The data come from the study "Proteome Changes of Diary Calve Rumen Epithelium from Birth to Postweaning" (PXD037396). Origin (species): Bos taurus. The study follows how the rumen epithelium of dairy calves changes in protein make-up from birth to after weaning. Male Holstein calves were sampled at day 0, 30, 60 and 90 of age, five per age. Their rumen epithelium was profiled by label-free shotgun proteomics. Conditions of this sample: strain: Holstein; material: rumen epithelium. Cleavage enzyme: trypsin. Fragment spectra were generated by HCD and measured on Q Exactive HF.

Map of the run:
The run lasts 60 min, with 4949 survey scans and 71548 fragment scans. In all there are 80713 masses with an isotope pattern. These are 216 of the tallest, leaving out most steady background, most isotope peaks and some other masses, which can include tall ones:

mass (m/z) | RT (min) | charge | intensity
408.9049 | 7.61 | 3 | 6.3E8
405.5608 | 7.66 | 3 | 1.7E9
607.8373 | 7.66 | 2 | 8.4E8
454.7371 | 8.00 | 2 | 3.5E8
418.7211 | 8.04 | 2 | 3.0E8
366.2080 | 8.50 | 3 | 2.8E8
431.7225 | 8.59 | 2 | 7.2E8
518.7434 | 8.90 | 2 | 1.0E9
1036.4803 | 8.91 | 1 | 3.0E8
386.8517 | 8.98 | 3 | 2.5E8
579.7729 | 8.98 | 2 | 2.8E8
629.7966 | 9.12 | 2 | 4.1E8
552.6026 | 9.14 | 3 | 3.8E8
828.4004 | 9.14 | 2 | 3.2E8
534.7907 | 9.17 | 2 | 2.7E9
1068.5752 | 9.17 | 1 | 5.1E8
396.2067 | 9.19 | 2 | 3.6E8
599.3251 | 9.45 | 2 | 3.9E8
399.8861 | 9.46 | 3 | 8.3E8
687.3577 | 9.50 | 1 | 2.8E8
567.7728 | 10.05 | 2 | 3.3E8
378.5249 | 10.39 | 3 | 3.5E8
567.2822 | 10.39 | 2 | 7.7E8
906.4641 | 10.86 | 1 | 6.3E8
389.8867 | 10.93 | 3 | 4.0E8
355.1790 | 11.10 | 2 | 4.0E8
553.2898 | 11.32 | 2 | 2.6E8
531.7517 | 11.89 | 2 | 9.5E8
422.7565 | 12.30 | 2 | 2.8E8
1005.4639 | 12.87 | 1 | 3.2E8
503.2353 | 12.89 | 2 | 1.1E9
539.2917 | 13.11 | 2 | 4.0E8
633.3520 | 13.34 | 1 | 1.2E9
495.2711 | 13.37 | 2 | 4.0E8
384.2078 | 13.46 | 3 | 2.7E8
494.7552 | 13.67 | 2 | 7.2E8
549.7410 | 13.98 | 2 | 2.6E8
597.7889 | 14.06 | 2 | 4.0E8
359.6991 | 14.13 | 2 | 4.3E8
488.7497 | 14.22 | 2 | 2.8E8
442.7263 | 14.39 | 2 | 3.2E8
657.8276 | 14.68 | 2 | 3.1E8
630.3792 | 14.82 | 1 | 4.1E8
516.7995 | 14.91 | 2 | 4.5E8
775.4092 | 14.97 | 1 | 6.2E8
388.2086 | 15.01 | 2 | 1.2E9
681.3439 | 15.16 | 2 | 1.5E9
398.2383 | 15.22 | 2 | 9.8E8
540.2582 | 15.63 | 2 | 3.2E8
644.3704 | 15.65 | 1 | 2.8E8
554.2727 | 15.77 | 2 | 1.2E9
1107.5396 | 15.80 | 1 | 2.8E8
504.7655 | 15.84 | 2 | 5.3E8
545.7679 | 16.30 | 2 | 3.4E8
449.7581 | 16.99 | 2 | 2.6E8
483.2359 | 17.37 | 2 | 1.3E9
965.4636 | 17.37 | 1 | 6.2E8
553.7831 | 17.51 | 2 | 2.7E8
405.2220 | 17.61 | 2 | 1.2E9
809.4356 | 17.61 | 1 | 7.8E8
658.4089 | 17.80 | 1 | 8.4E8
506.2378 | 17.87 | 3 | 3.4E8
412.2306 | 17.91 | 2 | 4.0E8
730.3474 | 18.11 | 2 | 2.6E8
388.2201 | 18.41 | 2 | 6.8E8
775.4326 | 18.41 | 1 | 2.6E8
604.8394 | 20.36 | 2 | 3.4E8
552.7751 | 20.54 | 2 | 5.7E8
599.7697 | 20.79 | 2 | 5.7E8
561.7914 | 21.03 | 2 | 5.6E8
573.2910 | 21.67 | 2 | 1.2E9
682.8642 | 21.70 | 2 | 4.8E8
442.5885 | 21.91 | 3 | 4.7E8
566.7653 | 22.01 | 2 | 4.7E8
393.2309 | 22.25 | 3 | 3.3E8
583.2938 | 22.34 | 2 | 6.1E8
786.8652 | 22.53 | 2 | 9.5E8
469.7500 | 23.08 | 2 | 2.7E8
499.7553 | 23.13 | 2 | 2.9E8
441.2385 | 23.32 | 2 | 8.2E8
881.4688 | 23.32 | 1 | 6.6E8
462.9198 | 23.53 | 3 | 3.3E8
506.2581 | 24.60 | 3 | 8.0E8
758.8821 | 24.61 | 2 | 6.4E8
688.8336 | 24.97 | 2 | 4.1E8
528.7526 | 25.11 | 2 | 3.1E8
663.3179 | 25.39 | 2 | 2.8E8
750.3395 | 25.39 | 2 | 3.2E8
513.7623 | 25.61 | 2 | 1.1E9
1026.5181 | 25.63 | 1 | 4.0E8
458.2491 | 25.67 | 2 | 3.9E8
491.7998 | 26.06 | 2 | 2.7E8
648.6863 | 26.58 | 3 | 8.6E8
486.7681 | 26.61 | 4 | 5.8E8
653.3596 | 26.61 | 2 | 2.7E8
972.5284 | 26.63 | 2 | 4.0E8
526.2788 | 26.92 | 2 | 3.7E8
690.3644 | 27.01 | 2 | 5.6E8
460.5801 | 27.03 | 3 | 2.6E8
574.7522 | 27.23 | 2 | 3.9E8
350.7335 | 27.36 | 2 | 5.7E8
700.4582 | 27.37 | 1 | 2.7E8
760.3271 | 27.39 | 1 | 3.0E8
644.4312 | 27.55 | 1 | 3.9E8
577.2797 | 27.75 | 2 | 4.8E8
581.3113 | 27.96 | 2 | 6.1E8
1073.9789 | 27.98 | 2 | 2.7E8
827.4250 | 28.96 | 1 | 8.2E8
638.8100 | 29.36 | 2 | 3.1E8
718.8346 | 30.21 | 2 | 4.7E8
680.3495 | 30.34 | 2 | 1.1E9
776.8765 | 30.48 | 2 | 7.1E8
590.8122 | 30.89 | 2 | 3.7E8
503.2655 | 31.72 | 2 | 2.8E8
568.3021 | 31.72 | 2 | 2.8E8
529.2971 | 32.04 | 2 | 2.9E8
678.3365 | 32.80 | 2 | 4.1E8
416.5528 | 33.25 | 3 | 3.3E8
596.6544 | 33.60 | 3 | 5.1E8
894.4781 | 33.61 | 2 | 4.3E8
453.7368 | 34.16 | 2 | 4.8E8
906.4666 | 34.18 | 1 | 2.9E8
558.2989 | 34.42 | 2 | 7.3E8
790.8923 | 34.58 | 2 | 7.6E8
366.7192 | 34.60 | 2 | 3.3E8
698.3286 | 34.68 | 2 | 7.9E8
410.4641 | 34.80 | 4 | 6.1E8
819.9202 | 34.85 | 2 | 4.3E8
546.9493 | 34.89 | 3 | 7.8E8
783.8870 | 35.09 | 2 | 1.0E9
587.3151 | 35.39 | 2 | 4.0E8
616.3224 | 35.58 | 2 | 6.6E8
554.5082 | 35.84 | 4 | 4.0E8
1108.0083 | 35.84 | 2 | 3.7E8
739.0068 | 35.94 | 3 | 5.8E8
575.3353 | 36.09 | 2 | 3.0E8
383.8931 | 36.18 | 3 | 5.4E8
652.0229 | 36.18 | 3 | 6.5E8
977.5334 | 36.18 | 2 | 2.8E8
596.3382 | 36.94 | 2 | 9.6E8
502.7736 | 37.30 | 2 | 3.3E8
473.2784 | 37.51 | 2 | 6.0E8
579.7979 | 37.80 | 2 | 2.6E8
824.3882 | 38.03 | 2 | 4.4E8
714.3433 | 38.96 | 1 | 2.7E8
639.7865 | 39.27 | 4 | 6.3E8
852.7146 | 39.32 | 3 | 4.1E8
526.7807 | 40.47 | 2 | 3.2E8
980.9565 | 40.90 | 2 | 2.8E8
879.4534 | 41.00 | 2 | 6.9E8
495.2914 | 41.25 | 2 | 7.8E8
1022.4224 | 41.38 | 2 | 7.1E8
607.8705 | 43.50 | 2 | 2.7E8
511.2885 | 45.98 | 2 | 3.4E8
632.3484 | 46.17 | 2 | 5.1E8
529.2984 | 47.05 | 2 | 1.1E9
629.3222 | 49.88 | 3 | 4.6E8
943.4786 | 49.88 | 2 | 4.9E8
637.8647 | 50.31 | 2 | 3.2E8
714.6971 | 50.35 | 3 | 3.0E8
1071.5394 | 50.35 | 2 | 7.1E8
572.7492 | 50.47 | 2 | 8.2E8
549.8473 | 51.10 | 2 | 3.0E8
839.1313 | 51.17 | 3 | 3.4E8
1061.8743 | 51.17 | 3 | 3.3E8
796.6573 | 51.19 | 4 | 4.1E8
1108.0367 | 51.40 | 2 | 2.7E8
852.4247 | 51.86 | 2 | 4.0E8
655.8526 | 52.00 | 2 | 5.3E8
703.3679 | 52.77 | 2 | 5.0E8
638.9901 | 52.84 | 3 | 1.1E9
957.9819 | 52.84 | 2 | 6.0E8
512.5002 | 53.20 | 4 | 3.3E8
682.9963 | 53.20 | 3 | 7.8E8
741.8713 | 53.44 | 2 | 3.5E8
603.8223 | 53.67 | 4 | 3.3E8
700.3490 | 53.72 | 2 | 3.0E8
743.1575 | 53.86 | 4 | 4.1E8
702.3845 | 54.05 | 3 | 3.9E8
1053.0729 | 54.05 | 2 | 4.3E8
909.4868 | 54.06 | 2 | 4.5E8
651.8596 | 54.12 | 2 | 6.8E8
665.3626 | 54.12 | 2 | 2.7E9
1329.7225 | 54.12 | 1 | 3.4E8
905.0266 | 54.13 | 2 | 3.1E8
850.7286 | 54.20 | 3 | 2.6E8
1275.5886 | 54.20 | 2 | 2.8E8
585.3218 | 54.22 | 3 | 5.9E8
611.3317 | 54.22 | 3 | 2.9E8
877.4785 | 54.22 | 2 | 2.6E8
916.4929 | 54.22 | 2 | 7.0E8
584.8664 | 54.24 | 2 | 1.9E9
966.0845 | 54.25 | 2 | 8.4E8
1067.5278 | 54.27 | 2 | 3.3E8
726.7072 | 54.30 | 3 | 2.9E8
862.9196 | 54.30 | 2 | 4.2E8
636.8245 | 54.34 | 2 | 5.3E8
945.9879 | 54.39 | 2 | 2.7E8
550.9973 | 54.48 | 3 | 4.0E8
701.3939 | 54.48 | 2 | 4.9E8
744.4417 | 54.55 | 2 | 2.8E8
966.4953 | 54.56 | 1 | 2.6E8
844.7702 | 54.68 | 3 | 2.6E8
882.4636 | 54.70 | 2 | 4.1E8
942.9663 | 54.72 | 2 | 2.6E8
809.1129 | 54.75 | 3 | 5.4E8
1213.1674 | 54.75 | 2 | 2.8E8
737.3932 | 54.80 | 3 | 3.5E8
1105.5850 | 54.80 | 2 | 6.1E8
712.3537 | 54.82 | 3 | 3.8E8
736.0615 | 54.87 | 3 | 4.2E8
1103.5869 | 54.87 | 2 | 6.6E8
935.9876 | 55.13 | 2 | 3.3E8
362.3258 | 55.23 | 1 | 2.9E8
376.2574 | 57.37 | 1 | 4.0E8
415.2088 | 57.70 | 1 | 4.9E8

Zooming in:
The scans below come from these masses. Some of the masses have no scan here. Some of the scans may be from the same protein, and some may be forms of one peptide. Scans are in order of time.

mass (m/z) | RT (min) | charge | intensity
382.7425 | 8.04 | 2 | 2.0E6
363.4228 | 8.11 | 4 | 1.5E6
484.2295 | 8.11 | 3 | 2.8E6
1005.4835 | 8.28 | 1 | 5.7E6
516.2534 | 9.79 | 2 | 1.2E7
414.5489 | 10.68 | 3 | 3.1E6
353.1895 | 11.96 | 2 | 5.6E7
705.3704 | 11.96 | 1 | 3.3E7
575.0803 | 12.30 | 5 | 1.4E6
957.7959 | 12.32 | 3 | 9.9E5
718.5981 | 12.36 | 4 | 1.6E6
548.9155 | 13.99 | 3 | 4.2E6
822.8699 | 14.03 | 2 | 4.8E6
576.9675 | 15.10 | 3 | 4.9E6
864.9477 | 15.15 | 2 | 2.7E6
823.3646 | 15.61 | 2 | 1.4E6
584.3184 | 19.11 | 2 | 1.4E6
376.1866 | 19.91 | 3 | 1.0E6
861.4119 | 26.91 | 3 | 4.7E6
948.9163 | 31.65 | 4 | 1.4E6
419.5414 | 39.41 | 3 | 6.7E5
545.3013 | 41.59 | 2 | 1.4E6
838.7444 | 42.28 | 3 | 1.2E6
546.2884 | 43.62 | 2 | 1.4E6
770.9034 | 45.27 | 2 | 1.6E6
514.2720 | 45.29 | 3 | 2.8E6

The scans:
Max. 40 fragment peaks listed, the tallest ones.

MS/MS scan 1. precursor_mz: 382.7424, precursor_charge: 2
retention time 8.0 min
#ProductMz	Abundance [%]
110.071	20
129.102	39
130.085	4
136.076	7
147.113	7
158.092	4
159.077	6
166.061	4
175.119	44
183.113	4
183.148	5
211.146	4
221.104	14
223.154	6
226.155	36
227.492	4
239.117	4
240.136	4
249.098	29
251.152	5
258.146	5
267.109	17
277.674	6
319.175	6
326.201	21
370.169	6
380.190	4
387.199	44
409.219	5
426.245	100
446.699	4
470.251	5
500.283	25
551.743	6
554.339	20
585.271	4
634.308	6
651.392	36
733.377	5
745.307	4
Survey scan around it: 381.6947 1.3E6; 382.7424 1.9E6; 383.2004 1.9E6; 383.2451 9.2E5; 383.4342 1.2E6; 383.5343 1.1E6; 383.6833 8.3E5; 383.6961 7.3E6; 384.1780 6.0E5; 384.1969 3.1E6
What it could be:
1. IPKPGPR - 98%
Assignments:
y1-NH3 158.092
y1 175.119
a2 183.148
b2 211.146
internal PK 226.155
y5^2+ 277.674
y6^2+ 326.201
y4-NH3 409.219
y4 426.245
y5 554.339
y6 651.392

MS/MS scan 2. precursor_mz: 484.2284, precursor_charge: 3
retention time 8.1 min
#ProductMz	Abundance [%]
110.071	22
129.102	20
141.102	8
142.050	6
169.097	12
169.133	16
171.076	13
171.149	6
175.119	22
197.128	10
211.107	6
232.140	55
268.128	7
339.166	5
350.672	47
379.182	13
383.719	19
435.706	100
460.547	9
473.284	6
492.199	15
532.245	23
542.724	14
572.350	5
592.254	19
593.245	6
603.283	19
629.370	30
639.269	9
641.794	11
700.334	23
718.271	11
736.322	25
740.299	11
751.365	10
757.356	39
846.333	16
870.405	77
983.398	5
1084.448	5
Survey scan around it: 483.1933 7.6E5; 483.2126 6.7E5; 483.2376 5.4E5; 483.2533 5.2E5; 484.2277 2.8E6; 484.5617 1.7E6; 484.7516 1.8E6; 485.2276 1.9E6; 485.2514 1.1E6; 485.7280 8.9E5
What it could be:
1. APVVTHQC[Carbamidomethyl]HMDR - 99%
Assignments:
Imm-H 110.071
a2 141.102
b2 169.097
y1 175.119
y11^3+ 460.547
y7^2+ 492.199
y8^2+ 542.724
y9^2+ 592.254
y10^2+ 641.794
y5 718.271
y6 846.333
y7 983.398
y8 1084.448

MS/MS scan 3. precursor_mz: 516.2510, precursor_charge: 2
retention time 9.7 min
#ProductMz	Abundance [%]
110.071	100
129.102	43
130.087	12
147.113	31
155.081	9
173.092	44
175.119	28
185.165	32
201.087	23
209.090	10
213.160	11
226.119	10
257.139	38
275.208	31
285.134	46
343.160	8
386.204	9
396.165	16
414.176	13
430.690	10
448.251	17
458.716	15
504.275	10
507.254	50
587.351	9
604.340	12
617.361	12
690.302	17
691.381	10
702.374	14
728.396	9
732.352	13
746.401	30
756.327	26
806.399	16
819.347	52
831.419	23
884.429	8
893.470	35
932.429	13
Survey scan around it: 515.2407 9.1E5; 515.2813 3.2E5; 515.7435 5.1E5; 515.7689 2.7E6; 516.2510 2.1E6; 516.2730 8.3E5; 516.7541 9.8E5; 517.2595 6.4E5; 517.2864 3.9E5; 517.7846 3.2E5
What it could be:
1. AEEDALQQK - 85%
Assignments:
y1-H2O 129.102
y1-NH3 130.087
y1 147.113
a2 173.092
b2 201.087
y3-NH3 386.204
prec-H2O^2+ 507.254
y5 587.351
y6 702.374
y7 831.419
Further peaks fit a co-eluting peptide: HFELGGDKK/2 at m/z 515.77, with y2 275.208, b2 285.134, b3 414.176, y5 504.275, y6 617.361, y7 746.401, b7 756.327, b8 884.429, y8 893.470

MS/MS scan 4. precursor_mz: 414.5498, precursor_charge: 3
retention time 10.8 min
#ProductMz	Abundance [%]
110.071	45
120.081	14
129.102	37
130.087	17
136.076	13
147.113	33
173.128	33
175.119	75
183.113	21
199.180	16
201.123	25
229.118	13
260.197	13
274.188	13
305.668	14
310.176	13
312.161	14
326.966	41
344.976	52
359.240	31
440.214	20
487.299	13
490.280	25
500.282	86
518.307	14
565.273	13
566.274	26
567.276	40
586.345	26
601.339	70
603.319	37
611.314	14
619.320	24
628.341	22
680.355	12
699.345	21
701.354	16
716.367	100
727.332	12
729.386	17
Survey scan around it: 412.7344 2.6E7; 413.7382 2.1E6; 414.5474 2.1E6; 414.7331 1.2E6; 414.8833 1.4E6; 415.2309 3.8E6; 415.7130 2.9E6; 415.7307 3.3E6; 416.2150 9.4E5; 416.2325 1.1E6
What it could be:
1. LKHEN[Deamidated]EMALR - 60%
Assignments:
Imm-H 110.071
y1 175.119
b5^2+ 312.161
y3 359.240
y4 490.280
y5 619.320

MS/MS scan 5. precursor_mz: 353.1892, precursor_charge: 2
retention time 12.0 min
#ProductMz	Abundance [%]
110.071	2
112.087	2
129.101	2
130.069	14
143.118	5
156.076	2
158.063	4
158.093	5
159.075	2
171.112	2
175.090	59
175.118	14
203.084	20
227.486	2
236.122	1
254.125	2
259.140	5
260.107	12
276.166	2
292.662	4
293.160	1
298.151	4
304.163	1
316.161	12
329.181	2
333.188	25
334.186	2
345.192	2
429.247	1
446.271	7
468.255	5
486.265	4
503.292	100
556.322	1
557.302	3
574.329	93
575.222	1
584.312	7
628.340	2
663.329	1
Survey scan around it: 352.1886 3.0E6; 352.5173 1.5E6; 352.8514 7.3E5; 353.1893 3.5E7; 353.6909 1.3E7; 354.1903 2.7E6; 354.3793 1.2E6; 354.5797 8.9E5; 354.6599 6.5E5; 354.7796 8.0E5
What it could be:
1. MAGIGTR - 99%
Assignments:
Imm-R-NH3 112.087
internal GI-CO 143.118
y1-NH3 158.093
internal GT 159.075
internal GI 171.112
a2 175.090
y1 175.118
b2 203.084
y2-NH3 259.140
b3 260.107
y2 276.166
y3-NH3 316.161
internal GIGT 329.181
y3 333.188
y4-NH3 429.247
y4 446.271
y5-NH3 486.265
y5 503.292
y6-H2O 556.322
y6-NH3 557.302
y6 574.329

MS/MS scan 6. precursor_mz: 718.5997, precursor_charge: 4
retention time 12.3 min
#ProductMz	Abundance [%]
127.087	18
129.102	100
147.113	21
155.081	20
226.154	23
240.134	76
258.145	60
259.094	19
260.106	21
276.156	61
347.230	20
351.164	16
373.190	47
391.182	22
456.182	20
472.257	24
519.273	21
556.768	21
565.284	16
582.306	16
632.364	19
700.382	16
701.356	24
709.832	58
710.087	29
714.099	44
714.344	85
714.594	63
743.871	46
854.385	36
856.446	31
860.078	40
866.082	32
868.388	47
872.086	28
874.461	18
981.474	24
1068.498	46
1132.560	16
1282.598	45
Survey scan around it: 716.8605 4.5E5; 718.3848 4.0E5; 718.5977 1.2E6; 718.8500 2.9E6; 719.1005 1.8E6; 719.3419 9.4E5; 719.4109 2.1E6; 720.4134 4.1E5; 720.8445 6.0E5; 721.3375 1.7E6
What it could be:
1. EKEEEEEEKPKPGSIEENQLKDEK - 90%
Assignments:
internal PG-CO 127.087
y1-H2O 129.102
y1 147.113
internal PG 155.081
internal KP 226.154
b2-H2O 240.134
b2 258.145
internal EE 259.094
y2 276.156
y3 391.182
y4 519.273
y5 632.364
prec-H2O^4+ 714.099
prec-NH3^4+ 714.344
prec-NH3^4+ 13C 714.594
y13^2+ 743.871
y15^2+ 856.446
b22^3+ 866.082
y22^3+ 872.086
y7 874.461
y9 1132.560

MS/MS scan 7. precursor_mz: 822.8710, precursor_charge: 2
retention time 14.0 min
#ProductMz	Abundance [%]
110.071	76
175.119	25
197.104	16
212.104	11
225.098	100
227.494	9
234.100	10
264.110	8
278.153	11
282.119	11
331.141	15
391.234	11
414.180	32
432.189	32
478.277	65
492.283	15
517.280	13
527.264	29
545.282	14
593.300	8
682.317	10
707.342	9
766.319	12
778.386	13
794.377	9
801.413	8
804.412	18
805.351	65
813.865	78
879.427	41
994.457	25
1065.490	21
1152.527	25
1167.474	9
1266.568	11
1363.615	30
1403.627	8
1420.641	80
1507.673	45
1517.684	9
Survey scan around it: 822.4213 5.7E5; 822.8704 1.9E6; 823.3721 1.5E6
What it could be:
1. HSGPNSADTANDGFVR - 99%
Assignments:
Imm-H 110.071
y1 175.119
a2 197.104
internal PN 212.104
b2 225.098
b3-H2O 264.110
b3 282.119
y4 478.277
y5 593.300
y13^2+ 682.317
y6 707.342
b8 766.319
y7 778.386
prec-H2O^2+ 813.865
y8 879.427
y9 994.457
y10 1065.490
y11 1152.527
b12 1167.474
y12 1266.568
y13 1363.615
y14-NH3 1403.627
y14 1420.641
y15 1507.673

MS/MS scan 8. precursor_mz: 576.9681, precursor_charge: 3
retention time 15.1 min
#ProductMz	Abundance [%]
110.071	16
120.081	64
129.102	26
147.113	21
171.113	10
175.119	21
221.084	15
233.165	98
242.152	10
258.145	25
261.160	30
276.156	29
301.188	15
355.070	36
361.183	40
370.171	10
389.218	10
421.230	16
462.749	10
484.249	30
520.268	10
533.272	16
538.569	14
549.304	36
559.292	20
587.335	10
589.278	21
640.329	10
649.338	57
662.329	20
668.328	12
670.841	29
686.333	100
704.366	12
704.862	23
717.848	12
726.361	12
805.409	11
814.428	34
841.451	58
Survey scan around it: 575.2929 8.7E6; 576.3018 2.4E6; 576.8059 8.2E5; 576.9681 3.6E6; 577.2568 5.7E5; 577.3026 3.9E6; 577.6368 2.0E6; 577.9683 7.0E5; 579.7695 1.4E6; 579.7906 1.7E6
What it could be:
1. FLQPGSQ[Deamidated]RKPPTDEK - 90%
Assignments:
Imm-F 120.081
y1-H2O 129.102
y1 147.113
a2 233.165
y2-H2O 258.145
b2 261.160
y2 276.156
internal QPGS 370.171
b3 389.218
y5 589.278
y12-NH3^2+ 662.329
y6-H2O 668.328
y12^2+ 670.841
y6 686.333
y13-NH3^2+ 726.361
y7 814.428

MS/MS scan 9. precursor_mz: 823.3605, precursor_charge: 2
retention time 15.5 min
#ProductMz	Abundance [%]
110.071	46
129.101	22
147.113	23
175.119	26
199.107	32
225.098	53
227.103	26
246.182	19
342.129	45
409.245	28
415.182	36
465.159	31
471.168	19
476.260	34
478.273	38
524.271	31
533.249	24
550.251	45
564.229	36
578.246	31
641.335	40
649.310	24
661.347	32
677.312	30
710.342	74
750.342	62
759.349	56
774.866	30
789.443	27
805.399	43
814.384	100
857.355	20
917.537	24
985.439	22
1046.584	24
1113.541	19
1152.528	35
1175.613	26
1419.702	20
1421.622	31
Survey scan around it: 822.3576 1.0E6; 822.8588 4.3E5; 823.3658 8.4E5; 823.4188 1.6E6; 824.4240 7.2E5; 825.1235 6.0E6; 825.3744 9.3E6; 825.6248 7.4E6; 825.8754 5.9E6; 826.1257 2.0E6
Relative to scan 7, this peptide measures about 0.98 Da heavier. Shared peaks include scan 7's b2, y1, y4 and y11. Shifted by that mass: scan 7's y14 to 1421.622.
What it could be:
1. HSGPN[Deamidated]SADTANDGFVR - 75%
Assignments:
Imm-H 110.071
y1 175.119
b2 225.098
y4 478.273
y10^2+ 533.249
y11 1152.528
y14 1421.622

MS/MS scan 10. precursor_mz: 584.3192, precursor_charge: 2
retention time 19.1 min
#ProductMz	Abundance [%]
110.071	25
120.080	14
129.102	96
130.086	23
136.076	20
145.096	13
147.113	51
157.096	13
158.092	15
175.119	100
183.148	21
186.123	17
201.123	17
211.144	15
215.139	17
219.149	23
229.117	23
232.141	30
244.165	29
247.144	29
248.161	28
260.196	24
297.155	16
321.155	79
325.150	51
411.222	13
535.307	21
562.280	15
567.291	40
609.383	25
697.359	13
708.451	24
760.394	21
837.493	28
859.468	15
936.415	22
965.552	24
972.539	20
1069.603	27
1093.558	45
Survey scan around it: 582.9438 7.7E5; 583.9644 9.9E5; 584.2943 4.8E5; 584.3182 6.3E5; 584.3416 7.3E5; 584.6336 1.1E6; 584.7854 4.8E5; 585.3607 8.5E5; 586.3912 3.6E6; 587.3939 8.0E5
What it could be:
1. TTQEVAHILR - 90%
Assignments:
Imm-H 110.071
y1-NH3 158.092
y1 175.119
y5 609.383
y6 708.451
y7 837.493
y8 965.552

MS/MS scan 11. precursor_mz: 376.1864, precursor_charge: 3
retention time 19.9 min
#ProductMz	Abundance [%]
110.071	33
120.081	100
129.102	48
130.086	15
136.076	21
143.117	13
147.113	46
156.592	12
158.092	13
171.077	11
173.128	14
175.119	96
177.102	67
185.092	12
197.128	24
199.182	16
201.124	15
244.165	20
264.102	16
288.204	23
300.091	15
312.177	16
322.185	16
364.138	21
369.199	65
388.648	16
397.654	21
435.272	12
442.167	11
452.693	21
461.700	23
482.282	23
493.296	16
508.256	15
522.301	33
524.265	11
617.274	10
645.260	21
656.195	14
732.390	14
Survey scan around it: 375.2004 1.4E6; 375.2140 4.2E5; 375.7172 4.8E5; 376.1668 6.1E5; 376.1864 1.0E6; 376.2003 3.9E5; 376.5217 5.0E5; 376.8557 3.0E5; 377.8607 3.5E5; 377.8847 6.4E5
What it could be:
1. C[Pyro-carbamidomethyl]EKPFLGHR - 35%
Assignments:
Imm-H 110.071
Imm-F 120.081
y2^2+ 156.592
y1-NH3 158.092
y1 175.119
y2 312.177
y3 369.199
y4 482.282
a5 617.274
b5 645.260

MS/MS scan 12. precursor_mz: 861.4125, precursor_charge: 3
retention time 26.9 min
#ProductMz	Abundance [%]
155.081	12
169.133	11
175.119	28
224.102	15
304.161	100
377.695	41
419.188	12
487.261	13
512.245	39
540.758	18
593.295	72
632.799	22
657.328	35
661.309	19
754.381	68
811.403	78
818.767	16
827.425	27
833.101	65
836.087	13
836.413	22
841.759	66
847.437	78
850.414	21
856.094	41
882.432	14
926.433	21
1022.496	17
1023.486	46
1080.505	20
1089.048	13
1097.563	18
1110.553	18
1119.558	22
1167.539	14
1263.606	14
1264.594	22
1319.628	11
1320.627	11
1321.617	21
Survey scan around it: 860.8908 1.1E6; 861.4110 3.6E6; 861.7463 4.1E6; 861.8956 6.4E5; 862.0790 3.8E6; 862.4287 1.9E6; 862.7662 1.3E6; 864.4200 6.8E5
What it could be: no confident match

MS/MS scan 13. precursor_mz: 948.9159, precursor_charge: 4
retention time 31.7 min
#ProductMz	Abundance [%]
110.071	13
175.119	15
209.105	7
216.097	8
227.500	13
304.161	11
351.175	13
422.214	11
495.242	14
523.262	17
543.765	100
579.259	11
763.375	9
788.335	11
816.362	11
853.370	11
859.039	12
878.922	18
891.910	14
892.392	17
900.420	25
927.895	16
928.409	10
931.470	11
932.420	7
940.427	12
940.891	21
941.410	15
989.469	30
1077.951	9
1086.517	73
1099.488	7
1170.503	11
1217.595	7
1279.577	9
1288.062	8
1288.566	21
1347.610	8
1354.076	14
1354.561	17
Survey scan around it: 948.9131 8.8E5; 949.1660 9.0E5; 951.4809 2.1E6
What it could be:
1. VNHATPSASYAHSADRDWYSDNEMPPEALSQGC[Carbamidomethyl]K isolated at M+1 - 80%
2. VNHATPSASYAHSADRDWYSDN[Deamidated]EMPPEALSQGC[Carbamidomethyl]K - 10%
A deamidated peptide is hard to tell from a heavier isotope of the unmodified one.
Assignments for the first candidate:
Imm-H 110.071
internal SQ 216.097
b3 351.175
b4 422.214
y9^2+ 495.242
b5 523.262
y10^2+ 543.765
y5 579.259
y7 763.375
y14^2+ 788.335
b23^3+ 859.039
y9 989.469
y10 1086.517
b23^2+ 1288.062
b23^2+ 13C 1288.566

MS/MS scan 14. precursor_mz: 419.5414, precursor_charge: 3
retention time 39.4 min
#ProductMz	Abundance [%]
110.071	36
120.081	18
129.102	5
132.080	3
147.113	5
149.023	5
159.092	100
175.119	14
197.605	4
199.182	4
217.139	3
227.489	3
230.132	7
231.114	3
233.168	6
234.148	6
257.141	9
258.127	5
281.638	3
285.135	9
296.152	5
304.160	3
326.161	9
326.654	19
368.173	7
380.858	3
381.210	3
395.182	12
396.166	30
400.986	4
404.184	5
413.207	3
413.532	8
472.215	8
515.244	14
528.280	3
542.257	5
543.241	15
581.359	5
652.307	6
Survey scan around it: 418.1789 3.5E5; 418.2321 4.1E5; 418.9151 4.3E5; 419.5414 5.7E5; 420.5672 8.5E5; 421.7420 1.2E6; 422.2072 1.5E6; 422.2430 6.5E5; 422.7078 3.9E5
What it could be:
1. RDAEAWFFSK - 98%
Assignments:
Imm-F 120.081
y1-H2O 129.102
y1 147.113
Imm-W 159.092
y2 234.148
y3 381.210
prec-H2O^3+ 413.532
b4 472.215
y4 528.280

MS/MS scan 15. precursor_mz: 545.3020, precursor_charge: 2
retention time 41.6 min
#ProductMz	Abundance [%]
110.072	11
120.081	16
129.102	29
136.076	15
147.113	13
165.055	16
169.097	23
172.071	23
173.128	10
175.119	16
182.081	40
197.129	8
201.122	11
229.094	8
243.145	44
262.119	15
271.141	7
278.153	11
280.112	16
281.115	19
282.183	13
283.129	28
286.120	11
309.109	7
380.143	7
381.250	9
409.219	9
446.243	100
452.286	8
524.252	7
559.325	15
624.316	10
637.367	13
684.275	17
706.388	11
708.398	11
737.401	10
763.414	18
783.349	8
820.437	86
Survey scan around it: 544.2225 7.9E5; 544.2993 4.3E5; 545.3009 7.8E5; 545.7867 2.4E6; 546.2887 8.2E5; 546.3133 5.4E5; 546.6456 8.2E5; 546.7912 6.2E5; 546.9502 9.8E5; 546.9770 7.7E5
What it could be:
1. APALVNAAVTY - 99%
Assignments:
Imm-Y 136.076
b2 169.097
y1 182.081
y2 283.129
b5 452.286
b7 637.367
b8 708.398

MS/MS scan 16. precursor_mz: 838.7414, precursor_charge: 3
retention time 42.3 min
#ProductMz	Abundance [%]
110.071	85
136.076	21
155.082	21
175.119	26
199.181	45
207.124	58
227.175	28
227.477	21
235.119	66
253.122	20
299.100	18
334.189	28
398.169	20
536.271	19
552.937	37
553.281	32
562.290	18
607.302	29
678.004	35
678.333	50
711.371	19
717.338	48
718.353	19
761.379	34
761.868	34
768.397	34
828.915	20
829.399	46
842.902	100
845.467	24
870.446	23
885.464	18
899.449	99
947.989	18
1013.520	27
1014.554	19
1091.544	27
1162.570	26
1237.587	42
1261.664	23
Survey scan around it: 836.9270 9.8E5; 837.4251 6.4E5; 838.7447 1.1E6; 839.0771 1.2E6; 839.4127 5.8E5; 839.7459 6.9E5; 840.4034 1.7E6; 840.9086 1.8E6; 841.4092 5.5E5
What it could be:
1. GPMAHLLHGVHEQNYIPHVMAY - 90%
Assignments:
Imm-H 110.071
Imm-Y 136.076
b2 155.082
y2 253.122
internal PHV 334.189
b6 607.302
y6 717.338
b14^2+ 761.379
y14^2+ 829.399
b15^2+ 842.902
b16^2+ 899.449
b17^2+ 947.989
b10 1013.520

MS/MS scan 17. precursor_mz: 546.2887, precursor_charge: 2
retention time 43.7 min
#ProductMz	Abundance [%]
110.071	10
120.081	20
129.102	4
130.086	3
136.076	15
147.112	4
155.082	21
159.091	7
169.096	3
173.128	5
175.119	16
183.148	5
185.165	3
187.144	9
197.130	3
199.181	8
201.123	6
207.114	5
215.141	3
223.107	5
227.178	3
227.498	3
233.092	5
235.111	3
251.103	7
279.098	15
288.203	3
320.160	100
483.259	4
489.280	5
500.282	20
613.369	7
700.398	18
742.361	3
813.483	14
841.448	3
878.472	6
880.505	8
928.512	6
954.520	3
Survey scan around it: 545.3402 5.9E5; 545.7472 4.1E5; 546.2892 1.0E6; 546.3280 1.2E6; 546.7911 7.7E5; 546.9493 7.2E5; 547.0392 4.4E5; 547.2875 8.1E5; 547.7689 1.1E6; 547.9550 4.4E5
What it could be:
1. YDLSLPLDR - 99%
Assignments:
Imm-Y 136.076
y1 175.119
a2 251.103
b2 279.098
y4-NH3 483.259
y4 500.282
y5 613.369
y6 700.398
y7 813.483
y8 928.512

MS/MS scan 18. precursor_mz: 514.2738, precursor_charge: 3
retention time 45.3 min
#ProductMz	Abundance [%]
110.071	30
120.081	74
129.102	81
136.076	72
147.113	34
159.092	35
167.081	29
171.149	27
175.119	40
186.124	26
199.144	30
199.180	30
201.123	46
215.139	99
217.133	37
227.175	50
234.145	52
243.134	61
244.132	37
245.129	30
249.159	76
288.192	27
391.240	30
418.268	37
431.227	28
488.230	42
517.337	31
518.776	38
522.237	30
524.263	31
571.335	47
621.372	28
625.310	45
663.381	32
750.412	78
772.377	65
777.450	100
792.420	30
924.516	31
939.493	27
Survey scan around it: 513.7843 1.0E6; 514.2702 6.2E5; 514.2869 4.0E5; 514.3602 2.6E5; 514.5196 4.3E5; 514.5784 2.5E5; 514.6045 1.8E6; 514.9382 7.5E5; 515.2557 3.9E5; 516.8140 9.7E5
What it could be:
1. LEMDKFPYVALSK - 99%
Assignments:
Imm-F 120.081
y1-H2O 129.102
Imm-Y 136.076
y1 147.113
y4-NH3^2+ 201.123
a2 215.139
y2 234.145
b2 243.134
y4 418.268
internal PYVA 431.227
y5 517.337
internal MDKF 522.237
y7 777.450
y8 924.516

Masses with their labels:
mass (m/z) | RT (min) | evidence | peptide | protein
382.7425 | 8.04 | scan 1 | IPKPGPR | NDUFV2
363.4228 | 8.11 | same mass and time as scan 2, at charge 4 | APVVTHQC[Carbamidomethyl]HMDR | TCAF2
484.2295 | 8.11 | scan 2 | APVVTHQC[Carbamidomethyl]HMDR | TCAF2
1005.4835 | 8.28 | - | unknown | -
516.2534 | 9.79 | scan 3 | AEEDALQQK | -
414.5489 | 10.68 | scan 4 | LKHEN[Deamidated]EMALR (uncertain) | KRT15, if the peptide is right
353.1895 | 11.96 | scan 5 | MAGIGTR | KRT15
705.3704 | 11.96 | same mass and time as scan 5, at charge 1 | MAGIGTR | KRT15
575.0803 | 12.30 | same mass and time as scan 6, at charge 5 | EKEEEEEEKPKPGSIEENQLKDEK | L-caldesmon (Q8HYY3)
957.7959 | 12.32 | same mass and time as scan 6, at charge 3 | EKEEEEEEKPKPGSIEENQLKDEK | L-caldesmon (Q8HYY3)
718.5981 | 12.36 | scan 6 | EKEEEEEEKPKPGSIEENQLKDEK | L-caldesmon (Q8HYY3)
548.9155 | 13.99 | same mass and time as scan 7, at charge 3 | HSGPNSADTANDGFVR | HNRNPF
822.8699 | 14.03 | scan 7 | HSGPNSADTANDGFVR | HNRNPF
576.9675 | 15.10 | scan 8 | FLQPGSQ[Deamidated]RKPPTDEK | GSTA1
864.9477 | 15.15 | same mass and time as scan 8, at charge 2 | FLQPGSQ[Deamidated]RKPPTDEK | GSTA1
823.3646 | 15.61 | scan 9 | HSGPN[Deamidated]SADTANDGFVR (uncertain) | HNRNPF, if the peptide is right
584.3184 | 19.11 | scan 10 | TTQEVAHILR | D2HGDH
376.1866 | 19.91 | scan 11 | C[Pyro-carbamidomethyl]EKPFLGHR (only a guess) | LIMS2, if the peptide is right
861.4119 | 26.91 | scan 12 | unknown | -
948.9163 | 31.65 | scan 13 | VNHATPSASYAHSADRDWYSDNEMPPEALSQGC[Carbamidomethyl]K isolated at M+1 (uncertain) | ALPL
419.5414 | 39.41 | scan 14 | RDAEAWFFSK | KRT15
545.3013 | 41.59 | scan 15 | APALVNAAVTY | ATP5MG
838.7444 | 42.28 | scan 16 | GPMAHLLHGVHEQNYIPHVMAY | ALPL
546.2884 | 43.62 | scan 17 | YDLSLPLDR | D2HGDH
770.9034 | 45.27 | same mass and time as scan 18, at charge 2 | LEMDKFPYVALSK | ALPL
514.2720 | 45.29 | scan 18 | LEMDKFPYVALSK | ALPL

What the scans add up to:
- Scans 5 and 14: 2 peptides of KRT15 protein (KRT15, Q17QL7). These scans cover residues 289-298 and 415-421 of its 453 residues. Scan 4 may belong here too.
- Scans 10 and 17: 2 peptides of D-2-hydroxyglutarate dehydrogenase, mitochondrial (D2HGDH, Q1JPD3). These scans cover residues 131-140 and 425-433 of its 544 residues.
- Scans 13, 16 and 18: 3 peptides of Alkaline phosphatase, tissue-nonspecific isozyme (ALPL, P09487). These scans cover residues 87-99, 169-202 and 465-486 of its 524 residues.